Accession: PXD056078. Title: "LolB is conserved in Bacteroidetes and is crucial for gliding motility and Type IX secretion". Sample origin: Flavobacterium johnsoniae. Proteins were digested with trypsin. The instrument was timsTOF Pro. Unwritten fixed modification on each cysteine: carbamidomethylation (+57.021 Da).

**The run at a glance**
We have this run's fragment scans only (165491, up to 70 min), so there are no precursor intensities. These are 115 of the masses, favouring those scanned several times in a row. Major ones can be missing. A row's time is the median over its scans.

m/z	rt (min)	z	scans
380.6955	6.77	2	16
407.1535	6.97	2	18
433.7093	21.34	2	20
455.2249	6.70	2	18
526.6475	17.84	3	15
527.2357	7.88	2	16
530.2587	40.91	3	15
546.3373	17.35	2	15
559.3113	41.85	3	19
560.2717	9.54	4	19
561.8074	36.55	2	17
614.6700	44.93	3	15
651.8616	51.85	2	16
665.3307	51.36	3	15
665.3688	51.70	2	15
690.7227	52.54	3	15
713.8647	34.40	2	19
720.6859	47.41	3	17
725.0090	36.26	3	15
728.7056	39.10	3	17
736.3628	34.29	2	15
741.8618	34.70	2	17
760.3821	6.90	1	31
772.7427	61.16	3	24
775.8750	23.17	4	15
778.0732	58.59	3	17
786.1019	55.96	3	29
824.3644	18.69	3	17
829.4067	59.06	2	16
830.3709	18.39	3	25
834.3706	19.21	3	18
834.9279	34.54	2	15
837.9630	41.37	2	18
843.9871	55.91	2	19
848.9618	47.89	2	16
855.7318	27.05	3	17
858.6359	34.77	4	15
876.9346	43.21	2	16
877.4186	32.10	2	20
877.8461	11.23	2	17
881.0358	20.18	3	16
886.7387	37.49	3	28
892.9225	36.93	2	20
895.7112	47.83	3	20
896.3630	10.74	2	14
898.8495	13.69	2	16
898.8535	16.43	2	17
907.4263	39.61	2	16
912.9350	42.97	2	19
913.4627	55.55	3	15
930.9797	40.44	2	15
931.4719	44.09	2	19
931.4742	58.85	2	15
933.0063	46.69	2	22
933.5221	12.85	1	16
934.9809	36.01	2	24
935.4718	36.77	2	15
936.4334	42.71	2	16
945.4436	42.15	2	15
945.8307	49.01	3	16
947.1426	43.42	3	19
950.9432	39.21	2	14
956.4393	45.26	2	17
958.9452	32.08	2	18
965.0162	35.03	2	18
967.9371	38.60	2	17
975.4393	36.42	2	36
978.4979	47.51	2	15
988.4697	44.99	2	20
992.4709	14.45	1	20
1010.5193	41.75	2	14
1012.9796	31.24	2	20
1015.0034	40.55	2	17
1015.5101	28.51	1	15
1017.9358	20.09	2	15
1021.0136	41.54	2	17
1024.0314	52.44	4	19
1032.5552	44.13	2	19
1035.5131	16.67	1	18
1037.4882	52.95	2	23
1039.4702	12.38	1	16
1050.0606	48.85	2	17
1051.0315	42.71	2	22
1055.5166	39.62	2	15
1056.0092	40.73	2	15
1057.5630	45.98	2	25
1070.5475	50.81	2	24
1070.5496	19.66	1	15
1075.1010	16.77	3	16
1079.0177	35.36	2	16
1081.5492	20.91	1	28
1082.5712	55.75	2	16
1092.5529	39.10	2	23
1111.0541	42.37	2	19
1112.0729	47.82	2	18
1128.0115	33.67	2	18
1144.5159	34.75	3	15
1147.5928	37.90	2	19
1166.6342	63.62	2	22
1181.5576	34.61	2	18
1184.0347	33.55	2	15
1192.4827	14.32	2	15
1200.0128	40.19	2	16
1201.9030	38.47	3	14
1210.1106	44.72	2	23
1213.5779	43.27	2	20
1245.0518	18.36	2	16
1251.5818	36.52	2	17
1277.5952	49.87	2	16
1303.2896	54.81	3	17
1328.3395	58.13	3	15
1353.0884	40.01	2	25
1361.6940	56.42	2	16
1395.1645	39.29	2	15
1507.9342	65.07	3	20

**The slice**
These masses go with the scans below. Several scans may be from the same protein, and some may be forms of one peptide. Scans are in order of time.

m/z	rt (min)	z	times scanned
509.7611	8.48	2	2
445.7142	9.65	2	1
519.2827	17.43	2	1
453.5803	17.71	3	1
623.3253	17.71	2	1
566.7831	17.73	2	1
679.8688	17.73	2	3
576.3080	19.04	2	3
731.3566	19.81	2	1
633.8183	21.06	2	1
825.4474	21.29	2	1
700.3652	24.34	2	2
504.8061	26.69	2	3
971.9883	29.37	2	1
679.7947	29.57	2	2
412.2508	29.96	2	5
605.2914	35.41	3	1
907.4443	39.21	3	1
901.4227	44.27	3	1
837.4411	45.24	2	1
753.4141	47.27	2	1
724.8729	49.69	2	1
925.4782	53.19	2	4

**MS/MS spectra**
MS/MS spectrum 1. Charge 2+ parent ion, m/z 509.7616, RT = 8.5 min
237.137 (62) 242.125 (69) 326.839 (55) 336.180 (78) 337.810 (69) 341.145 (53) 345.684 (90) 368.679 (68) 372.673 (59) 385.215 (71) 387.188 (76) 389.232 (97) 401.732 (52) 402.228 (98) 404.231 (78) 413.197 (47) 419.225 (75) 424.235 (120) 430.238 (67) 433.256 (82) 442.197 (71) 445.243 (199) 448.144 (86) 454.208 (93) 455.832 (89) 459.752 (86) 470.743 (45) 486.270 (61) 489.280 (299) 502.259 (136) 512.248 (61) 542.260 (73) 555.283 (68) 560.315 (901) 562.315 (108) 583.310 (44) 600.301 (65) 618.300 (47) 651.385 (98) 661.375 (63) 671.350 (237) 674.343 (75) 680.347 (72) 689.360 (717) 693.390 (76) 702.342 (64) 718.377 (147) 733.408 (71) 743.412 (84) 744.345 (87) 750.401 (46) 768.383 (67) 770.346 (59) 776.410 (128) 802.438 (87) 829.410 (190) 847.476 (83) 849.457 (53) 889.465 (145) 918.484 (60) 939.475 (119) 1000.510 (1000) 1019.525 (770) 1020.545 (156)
Rank 1: ESLEAGEKR
Confidence in the match: near certain
Other possibilities: none close
Protein: DUF4129 domain-containing protein (SAMN05444388_10631, A0A1M5PS94)
Fragment ions:
336.180 → y6-18^2
401.732 → y7^2
445.243 → y8^2
489.280 → y4
560.315 → y5
671.350 → y6-18
689.360 → y6
802.438 → y7
889.465 → y8

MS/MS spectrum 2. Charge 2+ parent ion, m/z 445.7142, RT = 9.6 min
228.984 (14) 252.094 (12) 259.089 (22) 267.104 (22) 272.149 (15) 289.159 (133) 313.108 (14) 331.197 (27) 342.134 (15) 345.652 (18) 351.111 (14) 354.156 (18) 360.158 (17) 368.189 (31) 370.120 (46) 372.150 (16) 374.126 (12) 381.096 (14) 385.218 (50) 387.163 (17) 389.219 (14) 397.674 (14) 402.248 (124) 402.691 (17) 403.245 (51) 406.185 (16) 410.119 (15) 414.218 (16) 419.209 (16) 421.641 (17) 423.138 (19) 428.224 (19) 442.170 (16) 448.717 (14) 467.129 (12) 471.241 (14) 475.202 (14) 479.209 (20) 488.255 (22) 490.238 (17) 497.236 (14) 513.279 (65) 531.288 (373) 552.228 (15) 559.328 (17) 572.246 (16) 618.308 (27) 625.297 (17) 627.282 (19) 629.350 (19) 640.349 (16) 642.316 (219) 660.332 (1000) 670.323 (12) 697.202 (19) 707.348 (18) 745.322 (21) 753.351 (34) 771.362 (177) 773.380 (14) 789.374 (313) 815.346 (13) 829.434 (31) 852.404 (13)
Rank 1: TEEELNR
Confidence in the match: near certain
Other possibilities: none close
Protein: Transcriptional regulator, XRE family (Fjoh_4208, A5FC55)
Fragment ions:
289.159 → y2
385.218 → y3-17
402.248 → y3
513.279 → y4-18
531.288 → y4
642.316 → y5-18
660.332 → y5
771.362 → y6-18
789.374 → y6

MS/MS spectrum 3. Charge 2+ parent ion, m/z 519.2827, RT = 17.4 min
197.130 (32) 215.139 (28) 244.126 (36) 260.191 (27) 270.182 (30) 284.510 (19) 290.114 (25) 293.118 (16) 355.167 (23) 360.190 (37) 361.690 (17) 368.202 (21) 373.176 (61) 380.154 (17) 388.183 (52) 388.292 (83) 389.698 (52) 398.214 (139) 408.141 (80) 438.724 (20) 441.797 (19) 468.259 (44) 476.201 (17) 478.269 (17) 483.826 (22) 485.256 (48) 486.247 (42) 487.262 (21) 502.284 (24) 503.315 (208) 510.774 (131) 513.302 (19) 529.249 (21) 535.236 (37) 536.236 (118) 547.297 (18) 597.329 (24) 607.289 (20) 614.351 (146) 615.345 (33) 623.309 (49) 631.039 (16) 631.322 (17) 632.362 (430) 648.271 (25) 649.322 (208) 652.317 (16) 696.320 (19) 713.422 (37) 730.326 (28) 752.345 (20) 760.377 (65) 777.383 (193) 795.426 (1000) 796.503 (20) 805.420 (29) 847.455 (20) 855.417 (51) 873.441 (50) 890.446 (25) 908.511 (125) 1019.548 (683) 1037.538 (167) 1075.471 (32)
Rank 1: ELYEDKIK
Confidence in the match: very likely
Other possibilities: none close
Protein: Transcriptional regulator, XRE family (Fjoh_4208, A5FC55)
Fragment ions:
215.139 → a2
388.183 → b3-18
388.292 → y3
389.698 → y6-17^2
398.214 → y6^2
408.141 → int YED
503.315 → y4
510.774 → prec-17^2
535.236 → b4
536.236 → int YEDK
614.351 → y5-18
632.362 → y5
795.426 → y6
873.441 → b7-18
908.511 → y7

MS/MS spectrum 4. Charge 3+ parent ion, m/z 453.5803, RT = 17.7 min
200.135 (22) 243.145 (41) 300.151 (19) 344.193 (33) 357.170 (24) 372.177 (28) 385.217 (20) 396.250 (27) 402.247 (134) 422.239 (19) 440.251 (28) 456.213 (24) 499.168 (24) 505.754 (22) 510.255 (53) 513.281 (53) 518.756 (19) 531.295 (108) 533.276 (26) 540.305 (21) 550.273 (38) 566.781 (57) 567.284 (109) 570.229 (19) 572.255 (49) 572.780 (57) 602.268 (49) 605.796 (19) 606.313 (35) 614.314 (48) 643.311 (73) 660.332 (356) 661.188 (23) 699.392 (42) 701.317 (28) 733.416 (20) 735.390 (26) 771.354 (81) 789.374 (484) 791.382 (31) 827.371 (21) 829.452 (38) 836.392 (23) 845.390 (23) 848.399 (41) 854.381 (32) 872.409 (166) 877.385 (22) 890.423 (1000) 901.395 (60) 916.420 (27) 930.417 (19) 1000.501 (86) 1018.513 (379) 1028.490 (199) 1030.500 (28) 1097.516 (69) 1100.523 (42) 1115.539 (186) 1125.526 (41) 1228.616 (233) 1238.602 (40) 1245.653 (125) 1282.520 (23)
Against scan 2, this peptide measures about 468.31 Da heavier. Shared peaks include scan 2's y3, y4, y5 and y6.
Rank 1: LLNKTEEELNR
Confidence in the match: near certain
Other possibilities: none close
Protein: Transcriptional regulator, XRE family (Fjoh_4208, A5FC55)
Fragment ions:
243.145 → int NK
344.193 → int NKT
372.177 → int EEL
385.217 → y3-17
402.247 → y3
513.281 → y4-18
531.295 → y4
566.781 → y9^2
614.314 → y10-18^2
643.311 → y5-17
660.332 → y5
699.392 → b6
771.354 → y6-18
789.374 → y6
872.409 → y7-18
890.423 → y7
1000.501 → y8-18
1018.513 → y8
1115.539 → y9-17
1228.616 → y10-17
1245.653 → y10

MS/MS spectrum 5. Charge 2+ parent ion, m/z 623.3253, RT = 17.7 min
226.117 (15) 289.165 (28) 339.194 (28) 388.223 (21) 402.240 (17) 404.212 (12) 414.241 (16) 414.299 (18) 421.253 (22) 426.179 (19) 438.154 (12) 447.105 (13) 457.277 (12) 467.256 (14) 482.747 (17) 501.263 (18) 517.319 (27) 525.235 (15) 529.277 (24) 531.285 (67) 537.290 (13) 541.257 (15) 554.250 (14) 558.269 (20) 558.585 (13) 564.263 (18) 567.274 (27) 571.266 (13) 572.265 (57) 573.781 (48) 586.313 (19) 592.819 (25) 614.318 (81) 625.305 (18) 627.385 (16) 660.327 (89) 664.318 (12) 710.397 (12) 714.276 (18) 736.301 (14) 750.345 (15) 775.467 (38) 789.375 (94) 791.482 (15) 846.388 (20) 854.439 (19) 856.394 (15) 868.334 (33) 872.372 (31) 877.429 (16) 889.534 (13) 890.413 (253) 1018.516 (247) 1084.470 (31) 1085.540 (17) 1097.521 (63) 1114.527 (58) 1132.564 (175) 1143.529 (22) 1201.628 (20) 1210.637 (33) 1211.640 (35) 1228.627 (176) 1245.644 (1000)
Against scan 4, the neutral mass is about 113.08 Da lighter. Shared peaks include that scan's y3, y4, y5, y6, y7 and y8. Moved by the same mass: that scan's b6 to 586.313 (b5 here), y10 to 1132.564 (y9 here).
Rank 1: LNKTEEELNR
Confidence in the match: near certain
Other possibilities: none close
Protein: Transcriptional regulator, XRE family (Fjoh_4208, A5FC55)
Fragment ions:
289.165 → y2
402.240 → y3
457.277 → b4
531.285 → y4
558.269 → y9-17^2
586.313 → b5
614.318 → prec-18^2
660.327 → y5
789.375 → y6
890.413 → y7
1018.516 → y8
1114.527 → y9-18
1132.564 → y9
1245.644 → prec

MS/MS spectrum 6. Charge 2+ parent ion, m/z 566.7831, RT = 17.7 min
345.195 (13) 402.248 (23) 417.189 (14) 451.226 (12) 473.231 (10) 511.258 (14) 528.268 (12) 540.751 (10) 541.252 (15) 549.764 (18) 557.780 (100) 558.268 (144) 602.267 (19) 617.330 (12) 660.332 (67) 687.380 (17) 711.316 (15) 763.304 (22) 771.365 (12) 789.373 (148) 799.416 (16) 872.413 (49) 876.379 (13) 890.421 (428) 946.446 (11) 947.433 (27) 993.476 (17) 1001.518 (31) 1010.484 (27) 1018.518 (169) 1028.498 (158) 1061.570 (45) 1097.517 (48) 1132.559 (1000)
Relative to scan 5, the neutral mass is about 113.08 Da lighter. Shared peaks include scan 5's y3, y5, y6, y7 and y8. Shifted by that mass: scan 5's b5 to 473.231 (b4 here).
Rank 1: NKTEEELNR
Confidence in the match: near certain
Other possibilities: none close
Protein: Transcriptional regulator, XRE family (Fjoh_4208, A5FC55)
Fragment ions:
402.248 → y3
473.231 → b4
557.780 → prec-18^2
558.268 → prec-17^2
660.332 → y5
771.365 → y6-18
789.373 → y6
872.413 → y7-18
890.421 → y7
1018.518 → y8
1132.559 → prec

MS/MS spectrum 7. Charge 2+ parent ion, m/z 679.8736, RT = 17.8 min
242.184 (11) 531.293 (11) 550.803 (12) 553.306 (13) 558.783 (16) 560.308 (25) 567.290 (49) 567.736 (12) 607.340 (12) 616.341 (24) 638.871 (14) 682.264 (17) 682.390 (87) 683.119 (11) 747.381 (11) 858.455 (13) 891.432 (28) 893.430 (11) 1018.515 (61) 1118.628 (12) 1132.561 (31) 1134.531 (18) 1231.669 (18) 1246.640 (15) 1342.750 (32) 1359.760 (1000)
Compared with scan 5, this peptide measures about 113.10 Da heavier. Shared peaks include scan 5's y4, y8 and y9.
Rank 1: LLNKTEEELNR
Confidence in the match: very likely
Other possibilities: none close
Protein: Transcriptional regulator, XRE family (Fjoh_4208, A5FC55)
Fragment ions:
531.293 → y4
682.390 → b6-17
1018.515 → y8
1132.561 → y9

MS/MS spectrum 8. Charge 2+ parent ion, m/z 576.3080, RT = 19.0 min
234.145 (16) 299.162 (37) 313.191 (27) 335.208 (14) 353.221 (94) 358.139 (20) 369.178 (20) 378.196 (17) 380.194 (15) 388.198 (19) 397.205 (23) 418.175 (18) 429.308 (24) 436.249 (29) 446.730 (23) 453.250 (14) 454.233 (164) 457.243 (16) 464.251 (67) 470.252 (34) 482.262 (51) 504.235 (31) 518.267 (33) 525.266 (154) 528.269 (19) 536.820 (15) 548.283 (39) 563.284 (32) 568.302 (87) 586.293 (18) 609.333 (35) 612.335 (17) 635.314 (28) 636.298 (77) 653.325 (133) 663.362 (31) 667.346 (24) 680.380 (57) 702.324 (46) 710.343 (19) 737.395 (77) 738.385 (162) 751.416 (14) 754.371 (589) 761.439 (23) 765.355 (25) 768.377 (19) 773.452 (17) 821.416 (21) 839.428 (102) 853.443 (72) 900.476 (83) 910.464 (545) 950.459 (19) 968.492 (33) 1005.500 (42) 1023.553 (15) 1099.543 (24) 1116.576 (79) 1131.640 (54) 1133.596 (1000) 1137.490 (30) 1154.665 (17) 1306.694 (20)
Rank 1: QLGVTQAGYSK
Confidence in the match: near certain
Other possibilities: none close
Protein: Transcriptional regulator, XRE family (Fjoh_4208, A5FC55)
Fragment ions:
234.145 → y2
369.178 → y7-17^2
397.205 → y3
446.730 → y9-18^2
454.233 → y4
482.262 → b5-17
525.266 → y5
609.333 → b6-18
635.314 → y6-18
636.298 → y6-17
653.325 → y6
680.380 → b7-18
737.395 → b8-18
738.385 → b8-17
754.371 → y7
853.443 → y8
910.464 → y9
1005.500 → b10
1023.553 → y10

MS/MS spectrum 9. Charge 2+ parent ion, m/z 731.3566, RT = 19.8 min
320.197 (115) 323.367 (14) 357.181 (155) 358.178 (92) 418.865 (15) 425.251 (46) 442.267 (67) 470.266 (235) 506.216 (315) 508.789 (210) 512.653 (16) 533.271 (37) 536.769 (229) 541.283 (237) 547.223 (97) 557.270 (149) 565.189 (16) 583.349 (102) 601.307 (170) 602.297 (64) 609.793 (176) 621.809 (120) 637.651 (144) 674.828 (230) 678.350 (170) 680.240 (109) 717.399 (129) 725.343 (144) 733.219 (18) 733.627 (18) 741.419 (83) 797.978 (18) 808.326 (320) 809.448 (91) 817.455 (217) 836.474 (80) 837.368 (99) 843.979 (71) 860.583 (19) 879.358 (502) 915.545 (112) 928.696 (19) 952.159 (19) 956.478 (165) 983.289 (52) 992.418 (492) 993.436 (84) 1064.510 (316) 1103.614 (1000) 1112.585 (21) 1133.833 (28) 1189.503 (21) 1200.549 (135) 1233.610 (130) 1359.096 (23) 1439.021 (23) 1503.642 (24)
Rank 1: IDQIIADCRDDK
Confidence in the match: near certain
Other possibilities: none close
Protein: NADH dehydrogenase subunit E (nuoE, A5FKI6)
Fragment ions:
357.181 → b3
442.267 → a4
470.266 → b4
533.271 → y4
583.349 → b5
674.828 → y11^2
808.326 → y6
879.358 → y7
1200.549 → b10
1233.610 → y10

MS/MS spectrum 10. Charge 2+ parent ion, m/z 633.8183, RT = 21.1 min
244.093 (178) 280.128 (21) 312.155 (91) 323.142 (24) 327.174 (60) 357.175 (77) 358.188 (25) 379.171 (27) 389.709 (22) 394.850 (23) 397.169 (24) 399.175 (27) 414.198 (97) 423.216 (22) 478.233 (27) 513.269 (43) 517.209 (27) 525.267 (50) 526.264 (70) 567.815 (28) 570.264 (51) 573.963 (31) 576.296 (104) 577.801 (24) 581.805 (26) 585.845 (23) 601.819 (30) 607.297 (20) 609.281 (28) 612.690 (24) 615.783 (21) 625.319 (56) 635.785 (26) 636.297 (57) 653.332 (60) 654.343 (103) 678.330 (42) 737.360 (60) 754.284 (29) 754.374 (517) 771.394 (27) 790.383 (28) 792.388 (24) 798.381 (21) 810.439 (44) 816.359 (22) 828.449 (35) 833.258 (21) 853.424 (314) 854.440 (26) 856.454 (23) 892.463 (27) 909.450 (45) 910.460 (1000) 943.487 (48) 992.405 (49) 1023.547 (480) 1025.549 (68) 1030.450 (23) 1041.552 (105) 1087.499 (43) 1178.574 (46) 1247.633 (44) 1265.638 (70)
Compared with scan 8, this peptide measures about 115.02 Da heavier. Shared peaks include scan 8's y5, y6, y7, y9 and y10.
Rank 1: DQLGVTQAGYSK
Confidence in the match: near certain
Other possibilities: none close
Protein: Transcriptional regulator, XRE family (Fjoh_4208, A5FC55)
Fragment ions:
244.093 → b2
357.175 → b3
397.169 → b4-17
414.198 → b4
513.269 → b5
525.267 → y5
636.297 → y6-17
653.332 → y6
754.374 → y7
892.463 → y9-18
910.460 → y9
1023.547 → y10

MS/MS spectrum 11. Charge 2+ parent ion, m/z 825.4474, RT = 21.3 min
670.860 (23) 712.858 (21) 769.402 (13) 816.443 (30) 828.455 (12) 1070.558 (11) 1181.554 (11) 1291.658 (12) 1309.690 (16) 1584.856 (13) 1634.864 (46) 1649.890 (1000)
Rank 1: LLNKTEEELNRYK
Confidence in the match: very likely
Other possibilities: none close
Protein: Transcriptional regulator, XRE family (Fjoh_4208, A5FC55)
Fragment ions:
670.860 → b11^2
816.443 → prec-18^2
828.455 → b7
1070.558 → b9
1291.658 → y10-18
1309.690 → y10
1649.890 → prec

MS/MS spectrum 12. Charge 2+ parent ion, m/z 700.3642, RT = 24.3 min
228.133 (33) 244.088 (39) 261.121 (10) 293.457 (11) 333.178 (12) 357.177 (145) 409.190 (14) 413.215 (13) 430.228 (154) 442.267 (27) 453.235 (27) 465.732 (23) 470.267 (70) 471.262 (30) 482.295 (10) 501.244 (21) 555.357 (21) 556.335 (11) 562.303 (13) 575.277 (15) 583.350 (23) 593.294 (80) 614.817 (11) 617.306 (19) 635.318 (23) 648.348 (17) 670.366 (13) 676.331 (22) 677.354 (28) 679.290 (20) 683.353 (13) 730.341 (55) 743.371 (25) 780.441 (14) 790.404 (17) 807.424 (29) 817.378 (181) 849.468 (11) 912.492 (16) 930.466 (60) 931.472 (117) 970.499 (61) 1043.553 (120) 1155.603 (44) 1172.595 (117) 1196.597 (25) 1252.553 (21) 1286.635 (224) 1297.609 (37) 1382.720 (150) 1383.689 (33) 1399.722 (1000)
Rank 1: INELISHYPEGK
Confidence in the match: near certain
Other possibilities: none close
Protein: NADH dehydrogenase subunit E (nuoE, A5FKI6)
Fragment ions:
228.133 → b2
261.121 → int YP
333.178 → y3
357.177 → b3
409.190 → y7^2
430.228 → y4
442.267 → a4
453.235 → b4-17
465.732 → y8^2
470.267 → b4
501.244 → int ISHY
575.277 → y5-18
583.350 → b5
593.294 → y5
635.318 → y11-17^2
670.366 → b6
730.341 → y6
790.404 → b7-17
807.424 → b7
817.378 → y7
930.466 → y8
970.499 → b8
1043.553 → y9
1172.595 → y10
1196.597 → b10
1286.635 → y11
1399.722 → prec

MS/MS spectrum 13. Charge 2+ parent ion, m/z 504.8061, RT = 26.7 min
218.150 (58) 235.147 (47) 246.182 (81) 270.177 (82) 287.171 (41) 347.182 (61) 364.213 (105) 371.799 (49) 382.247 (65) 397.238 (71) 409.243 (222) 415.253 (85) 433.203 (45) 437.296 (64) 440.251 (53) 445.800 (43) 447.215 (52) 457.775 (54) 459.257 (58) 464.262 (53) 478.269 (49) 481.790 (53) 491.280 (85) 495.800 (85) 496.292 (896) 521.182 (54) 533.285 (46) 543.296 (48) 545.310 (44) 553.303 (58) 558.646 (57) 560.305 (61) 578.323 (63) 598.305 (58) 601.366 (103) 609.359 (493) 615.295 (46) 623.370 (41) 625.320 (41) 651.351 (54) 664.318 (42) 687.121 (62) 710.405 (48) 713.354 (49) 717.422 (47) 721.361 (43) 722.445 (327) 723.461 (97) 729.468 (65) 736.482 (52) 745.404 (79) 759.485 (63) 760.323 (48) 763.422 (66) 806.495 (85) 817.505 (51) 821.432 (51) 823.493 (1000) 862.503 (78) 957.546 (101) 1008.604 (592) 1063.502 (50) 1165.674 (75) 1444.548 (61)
Rank 1: GKTILSYVK
Confidence in the match: near certain
Other possibilities: none close
Protein: Transcriptional regulator, XRE family (Fjoh_4208, A5FC55)
Fragment ions:
246.182 → y2
287.171 → b3
382.247 → b4-18
409.243 → y3
415.253 → int TILS
478.269 → y4-18
495.800 → prec-18^2
496.292 → prec-17^2
609.359 → y5
722.445 → y6
823.493 → y7
862.503 → b8
1008.604 → prec

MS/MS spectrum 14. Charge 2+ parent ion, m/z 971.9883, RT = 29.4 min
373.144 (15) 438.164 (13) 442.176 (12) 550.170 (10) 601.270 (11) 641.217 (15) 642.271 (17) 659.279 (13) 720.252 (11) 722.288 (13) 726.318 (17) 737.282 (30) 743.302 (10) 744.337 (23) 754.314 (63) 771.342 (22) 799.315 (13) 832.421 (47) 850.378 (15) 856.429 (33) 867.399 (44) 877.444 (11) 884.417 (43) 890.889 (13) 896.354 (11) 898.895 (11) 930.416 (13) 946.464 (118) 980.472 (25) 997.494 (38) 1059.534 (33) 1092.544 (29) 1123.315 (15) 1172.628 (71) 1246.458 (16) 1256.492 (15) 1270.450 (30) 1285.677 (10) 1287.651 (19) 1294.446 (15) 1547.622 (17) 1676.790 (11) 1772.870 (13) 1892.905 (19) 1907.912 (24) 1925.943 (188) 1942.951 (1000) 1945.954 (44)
Rank 1: GNSNNGNILINSNNGEALK
Confidence in the match: very likely
Other possibilities: none close
Protein: Transcriptional regulator, XRE family (Fjoh_4208, A5FC55)
Fragment ions:
373.144 → b4
641.217 → b7-17
754.314 → b8-17
771.342 → b8
832.421 → y8
856.429 → a9
867.399 → b9-17
877.444 → y17-18^2
884.417 → b9
946.464 → y9
980.472 → b10-17
997.494 → b10
1059.534 → y10
1172.628 → y11
1942.951 → prec

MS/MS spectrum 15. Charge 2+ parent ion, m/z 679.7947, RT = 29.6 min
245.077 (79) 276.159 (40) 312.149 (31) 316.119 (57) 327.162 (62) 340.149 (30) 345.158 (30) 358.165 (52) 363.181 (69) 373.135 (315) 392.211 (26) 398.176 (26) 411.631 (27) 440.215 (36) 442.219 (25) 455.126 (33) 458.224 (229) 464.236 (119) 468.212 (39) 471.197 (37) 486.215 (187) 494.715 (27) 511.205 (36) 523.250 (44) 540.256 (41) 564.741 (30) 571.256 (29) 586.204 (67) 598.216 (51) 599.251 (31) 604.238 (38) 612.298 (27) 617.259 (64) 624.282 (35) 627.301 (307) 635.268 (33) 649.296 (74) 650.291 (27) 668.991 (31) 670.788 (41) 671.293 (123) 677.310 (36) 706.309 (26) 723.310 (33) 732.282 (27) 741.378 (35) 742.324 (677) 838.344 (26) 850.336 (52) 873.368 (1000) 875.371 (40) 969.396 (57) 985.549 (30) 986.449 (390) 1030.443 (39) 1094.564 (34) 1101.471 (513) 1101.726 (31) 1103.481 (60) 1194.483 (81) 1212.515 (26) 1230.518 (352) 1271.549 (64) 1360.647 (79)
Rank 1: GAEDLMDYTSEK
Confidence in the match: near certain
Other possibilities: none close
Protein: NADH dehydrogenase subunit E (nuoE, A5FKI6)
Fragment ions:
245.077 → int ED
276.159 → y2
363.181 → y3
373.135 → b4
458.224 → a5
464.236 → y4
468.212 → b5-18
486.215 → b5
599.251 → b6-18
617.259 → b6
627.301 → y5
670.788 → prec-18^2
732.282 → b7
742.324 → y6
873.368 → y7
986.449 → y8
1101.471 → y9
1194.483 → b11-18
1212.515 → y10-18
1230.518 → y10

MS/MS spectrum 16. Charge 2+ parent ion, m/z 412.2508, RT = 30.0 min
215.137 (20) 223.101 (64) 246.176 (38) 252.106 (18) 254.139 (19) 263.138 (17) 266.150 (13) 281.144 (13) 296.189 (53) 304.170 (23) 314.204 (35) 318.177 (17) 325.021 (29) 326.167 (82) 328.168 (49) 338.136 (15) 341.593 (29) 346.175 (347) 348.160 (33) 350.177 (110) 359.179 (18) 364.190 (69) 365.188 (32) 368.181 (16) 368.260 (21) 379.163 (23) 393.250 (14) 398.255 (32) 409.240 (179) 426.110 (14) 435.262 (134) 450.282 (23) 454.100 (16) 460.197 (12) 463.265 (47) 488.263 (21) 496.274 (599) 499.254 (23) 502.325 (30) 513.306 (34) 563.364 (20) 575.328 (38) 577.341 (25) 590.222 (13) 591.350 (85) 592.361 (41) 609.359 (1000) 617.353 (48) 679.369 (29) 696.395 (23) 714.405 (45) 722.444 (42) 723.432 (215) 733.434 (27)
Compared with scan 13, the neutral mass is about 185.11 Da lighter. Recurring here: that scan's y2, y3, y5 and y6.
Rank 1: TILSYVK
Confidence in the match: very likely
Other possibilities: none close
Protein: Transcriptional regulator, XRE family (Fjoh_4208, A5FC55)
Fragment ions:
215.137 → b2
246.176 → y2
263.138 → int YV
314.204 → int ILS
409.240 → y3
496.274 → y4
591.350 → y5-18
609.359 → y5
722.444 → y6

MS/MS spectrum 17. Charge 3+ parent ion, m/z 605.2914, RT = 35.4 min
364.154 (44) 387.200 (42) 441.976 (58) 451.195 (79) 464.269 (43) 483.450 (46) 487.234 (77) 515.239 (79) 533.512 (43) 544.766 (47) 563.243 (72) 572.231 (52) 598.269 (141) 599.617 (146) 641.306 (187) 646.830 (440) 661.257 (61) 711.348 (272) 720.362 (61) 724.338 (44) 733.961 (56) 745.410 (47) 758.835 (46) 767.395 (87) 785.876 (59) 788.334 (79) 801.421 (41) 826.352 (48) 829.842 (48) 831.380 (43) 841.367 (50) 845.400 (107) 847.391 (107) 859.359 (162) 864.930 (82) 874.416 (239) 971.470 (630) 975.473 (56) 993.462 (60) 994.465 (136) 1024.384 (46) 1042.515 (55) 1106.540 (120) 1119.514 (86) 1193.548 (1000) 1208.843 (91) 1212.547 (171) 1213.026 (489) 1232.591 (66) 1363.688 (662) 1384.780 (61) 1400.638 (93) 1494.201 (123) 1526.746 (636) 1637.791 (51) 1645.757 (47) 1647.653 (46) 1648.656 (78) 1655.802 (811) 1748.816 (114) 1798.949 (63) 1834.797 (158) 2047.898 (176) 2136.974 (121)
Rank 1: SAEYAVSIFTDDKPDR
Confidence in the match: very likely
Other possibilities: none close
Protein: Predicted metal-dependent phosphohydrolase, HD superfamily (SAMN05444388_102285, A0A1M5IWW8)
Fragment ions:
364.154 → int AEY
387.200 → y3
544.766 → y9-18^2
599.617 → prec-17^3
646.830 → y11^2
993.462 → y8
1106.540 → y9
1363.688 → y12
1526.746 → y13
1637.791 → y14-18
1655.802 → y14

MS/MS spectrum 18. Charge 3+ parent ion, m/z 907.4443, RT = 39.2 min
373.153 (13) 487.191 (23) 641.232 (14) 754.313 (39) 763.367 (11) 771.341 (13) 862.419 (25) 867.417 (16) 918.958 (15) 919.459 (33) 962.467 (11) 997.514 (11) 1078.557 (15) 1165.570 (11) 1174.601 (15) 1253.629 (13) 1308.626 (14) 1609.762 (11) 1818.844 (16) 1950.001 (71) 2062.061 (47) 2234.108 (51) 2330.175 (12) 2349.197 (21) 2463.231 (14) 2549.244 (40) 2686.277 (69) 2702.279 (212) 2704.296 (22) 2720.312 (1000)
Compared with scan 14, this peptide measures about 777.35 Da heavier. Recurring here: that scan's b4, b8 and b10. Moved by the same mass: that scan's y8 to 1609.762 (y14 here), y11 to 1950.001 (y17 here).
Rank 1: GNSNNGNILINSNNGEALKELYEDK
Confidence in the match: very likely
Other possibilities: none close
Protein: Transcriptional regulator, XRE family (Fjoh_4208, A5FC55)
Fragment ions:
373.153 → b4
487.191 → b5
641.232 → b7-17
754.313 → b8-17
771.341 → b8
862.419 → y15^2
867.417 → b9-17
918.958 → y16^2
919.459 → y16^2+i
997.514 → b10
1165.570 → b22^2
1174.601 → y21^2
1609.762 → y14
1950.001 → y17
2234.108 → y20
2330.175 → b22
2549.244 → y23
2720.312 → prec

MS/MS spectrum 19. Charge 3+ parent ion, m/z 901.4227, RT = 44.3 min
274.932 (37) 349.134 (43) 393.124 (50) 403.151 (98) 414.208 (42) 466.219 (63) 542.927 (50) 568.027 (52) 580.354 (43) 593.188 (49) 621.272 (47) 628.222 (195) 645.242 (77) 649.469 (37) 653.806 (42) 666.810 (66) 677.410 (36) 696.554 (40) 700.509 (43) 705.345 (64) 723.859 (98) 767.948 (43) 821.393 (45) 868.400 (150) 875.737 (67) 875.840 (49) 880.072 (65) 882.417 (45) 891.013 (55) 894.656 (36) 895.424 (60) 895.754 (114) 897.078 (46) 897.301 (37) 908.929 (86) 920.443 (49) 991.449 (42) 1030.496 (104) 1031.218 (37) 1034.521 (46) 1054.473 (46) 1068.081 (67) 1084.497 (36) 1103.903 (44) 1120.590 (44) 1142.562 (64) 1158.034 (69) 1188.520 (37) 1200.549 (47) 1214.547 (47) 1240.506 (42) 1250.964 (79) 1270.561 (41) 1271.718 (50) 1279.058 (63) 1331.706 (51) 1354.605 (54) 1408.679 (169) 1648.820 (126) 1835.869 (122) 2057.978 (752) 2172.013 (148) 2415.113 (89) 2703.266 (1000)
Rank 1: ASEDQNPPLHLFLGEDAYNMANQK
Confidence in the match: very likely
Other possibilities: none close
Protein: NADP-dependent 3-hydroxy acid dehydrogenase YdfG (SAMN05444388_10155, A0A1M5FQR8)
Fragment ions:
403.151 → b4
628.222 → b6-17
645.242 → b6
666.810 → b12-17^2
705.345 → y6
868.400 → y7
882.417 → b16^2
895.424 → prec-18^3
895.754 → prec-17^3
908.929 → b17-18^2
1054.473 → y9
1214.547 → b22^2
1240.506 → y11
1648.820 → b15
2057.978 → y18
2172.013 → y19
2415.113 → y21

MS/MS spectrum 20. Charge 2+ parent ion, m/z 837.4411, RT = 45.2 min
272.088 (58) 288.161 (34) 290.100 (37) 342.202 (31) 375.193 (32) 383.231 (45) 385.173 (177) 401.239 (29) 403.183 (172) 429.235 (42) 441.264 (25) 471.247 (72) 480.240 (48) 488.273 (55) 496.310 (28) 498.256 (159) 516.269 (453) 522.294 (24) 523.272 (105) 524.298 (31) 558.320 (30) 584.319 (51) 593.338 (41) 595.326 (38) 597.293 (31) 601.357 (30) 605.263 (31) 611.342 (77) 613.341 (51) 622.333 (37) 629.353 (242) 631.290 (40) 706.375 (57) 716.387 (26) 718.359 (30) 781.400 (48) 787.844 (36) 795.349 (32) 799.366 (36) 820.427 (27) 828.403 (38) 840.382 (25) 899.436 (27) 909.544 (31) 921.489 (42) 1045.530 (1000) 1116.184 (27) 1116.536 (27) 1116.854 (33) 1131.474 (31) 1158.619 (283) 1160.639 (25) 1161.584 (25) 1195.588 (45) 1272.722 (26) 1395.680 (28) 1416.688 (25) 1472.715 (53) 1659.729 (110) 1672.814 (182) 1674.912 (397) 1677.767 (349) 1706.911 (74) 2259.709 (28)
Rank 1: DSSLLLPQNPIADYK
Confidence in the match: very likely
Other possibilities: none close
Protein: NADP-dependent 3-hydroxy acid dehydrogenase YdfG (SAMN05444388_10155, A0A1M5FQR8)
Fragment ions:
272.088 → b3-18
290.100 → b3
385.173 → b4-18
401.239 → int SSLL
403.183 → b4
488.273 → a5
498.256 → b5-18
516.269 → b5
523.272 → y9^2
601.357 → a6
611.342 → b6-18
629.353 → b6
706.375 → y6
820.427 → y7
1045.530 → y9
1158.619 → y10
1160.639 → b11-18

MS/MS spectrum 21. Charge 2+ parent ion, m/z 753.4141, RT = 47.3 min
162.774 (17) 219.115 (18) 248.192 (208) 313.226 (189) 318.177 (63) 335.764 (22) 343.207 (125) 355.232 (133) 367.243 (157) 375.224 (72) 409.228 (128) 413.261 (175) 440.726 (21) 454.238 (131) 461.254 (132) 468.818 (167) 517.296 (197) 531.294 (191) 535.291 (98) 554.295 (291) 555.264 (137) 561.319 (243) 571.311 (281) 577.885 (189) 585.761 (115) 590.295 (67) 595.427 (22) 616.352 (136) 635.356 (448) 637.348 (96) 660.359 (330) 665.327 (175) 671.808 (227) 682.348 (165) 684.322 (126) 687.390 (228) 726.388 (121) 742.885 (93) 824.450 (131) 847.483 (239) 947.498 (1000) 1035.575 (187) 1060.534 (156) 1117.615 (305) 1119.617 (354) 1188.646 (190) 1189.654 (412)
Rank 1: FAVAGLTESLAAEVK
Confidence in the match: near certain
Other possibilities: none close
Protein: NADP-dependent 3-hydroxy acid dehydrogenase YdfG (SAMN05444388_10155, A0A1M5FQR8)
Fragment ions:
219.115 → b2
318.177 → b3
375.224 → y3
517.296 → y5
635.356 → y13-18^2
660.359 → b7
947.498 → y9
1117.615 → y11
1188.646 → y12

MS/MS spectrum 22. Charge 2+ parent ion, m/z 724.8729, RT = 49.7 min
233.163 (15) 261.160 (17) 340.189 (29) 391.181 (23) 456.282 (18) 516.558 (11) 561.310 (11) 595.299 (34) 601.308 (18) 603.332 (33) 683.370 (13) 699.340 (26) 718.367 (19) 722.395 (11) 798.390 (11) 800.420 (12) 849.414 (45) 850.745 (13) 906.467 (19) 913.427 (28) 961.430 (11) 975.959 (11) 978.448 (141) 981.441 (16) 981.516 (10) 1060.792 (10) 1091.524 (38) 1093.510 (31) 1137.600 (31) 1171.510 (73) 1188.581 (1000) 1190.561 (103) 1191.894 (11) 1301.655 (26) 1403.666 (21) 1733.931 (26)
Rank 1: FLPLEMDLVDEK
Confidence in the match: near certain
Other possibilities: none close
Protein: NADP-dependent 3-hydroxy acid dehydrogenase YdfG (SAMN05444388_10155, A0A1M5FQR8)
Fragment ions:
233.163 → a2
261.160 → b2
340.189 → int PLE
391.181 → y3
603.332 → y5
699.340 → int PLEMDL
718.367 → y6
849.414 → y7
961.430 → y8-17
978.448 → y8
1091.524 → y9
1188.581 → y10
1301.655 → y11

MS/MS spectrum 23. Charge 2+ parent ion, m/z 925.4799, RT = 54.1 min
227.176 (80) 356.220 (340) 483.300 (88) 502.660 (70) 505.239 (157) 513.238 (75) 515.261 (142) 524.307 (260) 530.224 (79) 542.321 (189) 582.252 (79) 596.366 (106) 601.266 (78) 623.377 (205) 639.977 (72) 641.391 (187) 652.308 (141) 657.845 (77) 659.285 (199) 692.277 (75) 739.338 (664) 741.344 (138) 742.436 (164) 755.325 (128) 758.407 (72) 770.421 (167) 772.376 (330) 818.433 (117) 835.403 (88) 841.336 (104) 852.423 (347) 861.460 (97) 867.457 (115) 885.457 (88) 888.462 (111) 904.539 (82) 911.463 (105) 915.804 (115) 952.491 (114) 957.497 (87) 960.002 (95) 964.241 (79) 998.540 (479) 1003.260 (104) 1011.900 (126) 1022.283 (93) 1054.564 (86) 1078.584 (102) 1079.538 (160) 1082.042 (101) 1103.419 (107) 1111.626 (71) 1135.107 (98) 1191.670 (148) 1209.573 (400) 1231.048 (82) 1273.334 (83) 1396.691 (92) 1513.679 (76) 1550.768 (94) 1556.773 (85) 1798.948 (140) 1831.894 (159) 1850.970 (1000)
Rank 1: ILEVSVEDIISFDSQR
Confidence in the match: near certain
Other possibilities: none close
Protein: Transcriptional regulator, XRE family (Fjoh_4208, A5FC55)
Fragment ions:
227.176 → b2
356.220 → b3
505.239 → y4
524.307 → b5-18
542.321 → b5
623.377 → b6-18
641.391 → b6
652.308 → y5
739.338 → y6
742.436 → a7
770.421 → b7
835.403 → y7-17
852.423 → y7
867.457 → b8-18
885.457 → b8
998.540 → b9
1111.626 → b10
1209.573 → y10

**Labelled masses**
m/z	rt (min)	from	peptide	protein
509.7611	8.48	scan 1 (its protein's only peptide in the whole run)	ESLEAGEKR	DUF4129 domain-containing protein (A0A1M5PS94) (rests on one peptide)
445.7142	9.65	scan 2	TEEELNR	Transcriptional regulator, XRE family (A5FC55)
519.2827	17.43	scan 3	ELYEDKIK	Transcriptional regulator, XRE family (A5FC55)
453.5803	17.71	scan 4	LLNKTEEELNR	Transcriptional regulator, XRE family (A5FC55)
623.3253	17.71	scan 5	LNKTEEELNR	Transcriptional regulator, XRE family (A5FC55)
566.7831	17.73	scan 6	NKTEEELNR	Transcriptional regulator, XRE family (A5FC55)
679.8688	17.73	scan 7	LLNKTEEELNR	Transcriptional regulator, XRE family (A5FC55)
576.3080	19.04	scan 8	QLGVTQAGYSK	Transcriptional regulator, XRE family (A5FC55)
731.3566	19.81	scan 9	IDQIIADCRDDK	nuoE
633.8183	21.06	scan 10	DQLGVTQAGYSK	Transcriptional regulator, XRE family (A5FC55)
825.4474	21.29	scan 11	LLNKTEEELNRYK	Transcriptional regulator, XRE family (A5FC55)
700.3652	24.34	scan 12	INELISHYPEGK	nuoE
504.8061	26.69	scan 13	GKTILSYVK	Transcriptional regulator, XRE family (A5FC55)
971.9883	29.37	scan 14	GNSNNGNILINSNNGEALK	Transcriptional regulator, XRE family (A5FC55)
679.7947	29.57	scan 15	GAEDLMDYTSEK	nuoE
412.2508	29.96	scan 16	TILSYVK	Transcriptional regulator, XRE family (A5FC55)
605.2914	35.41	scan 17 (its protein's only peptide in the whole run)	SAEYAVSIFTDDKPDR	Predicted metal-dependent phosphohydrolase, HD superfamily (A0A1M5IWW8) (rests on one peptide)
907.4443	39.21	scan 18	GNSNNGNILINSNNGEALKELYEDK	Transcriptional regulator, XRE family (A5FC55)
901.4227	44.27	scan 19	ASEDQNPPLHLFLGEDAYNMANQK	NADP-dependent 3-hydroxy acid dehydrogenase YdfG (A0A1M5FQR8)
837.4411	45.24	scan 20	DSSLLLPQNPIADYK	NADP-dependent 3-hydroxy acid dehydrogenase YdfG (A0A1M5FQR8)
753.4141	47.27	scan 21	FAVAGLTESLAAEVK	NADP-dependent 3-hydroxy acid dehydrogenase YdfG (A0A1M5FQR8)
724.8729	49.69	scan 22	FLPLEMDLVDEK	NADP-dependent 3-hydroxy acid dehydrogenase YdfG (A0A1M5FQR8)
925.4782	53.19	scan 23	ILEVSVEDIISFDSQR	Transcriptional regulator, XRE family (A5FC55)

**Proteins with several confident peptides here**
- Scans 2, 3, 4, 5, 6, 7, 8, 10, 11, 13, 14, 16, 18 and 23: 13 peptides of Transcriptional regulator, XRE family (Fjoh_4208, A5FC55). These scans cover residues 25-36, 40-48, 55-70, 80-106 and 111-123 of its 129 residues.
- Scans 9, 12 and 15: 3 peptides of NADH dehydrogenase subunit E (nuoE, A5FKI6). These scans cover residues 20-31, 102-113 and 159-170 of its 176 residues.
- Scans 19, 20, 21 and 22: 4 peptides of NADP-dependent 3-hydroxy acid dehydrogenase YdfG (SAMN05444388_10155, A0A1M5FQR8). These scans cover residues 52-63, 156-170, 191-205 and 236-259 of its 279 residues.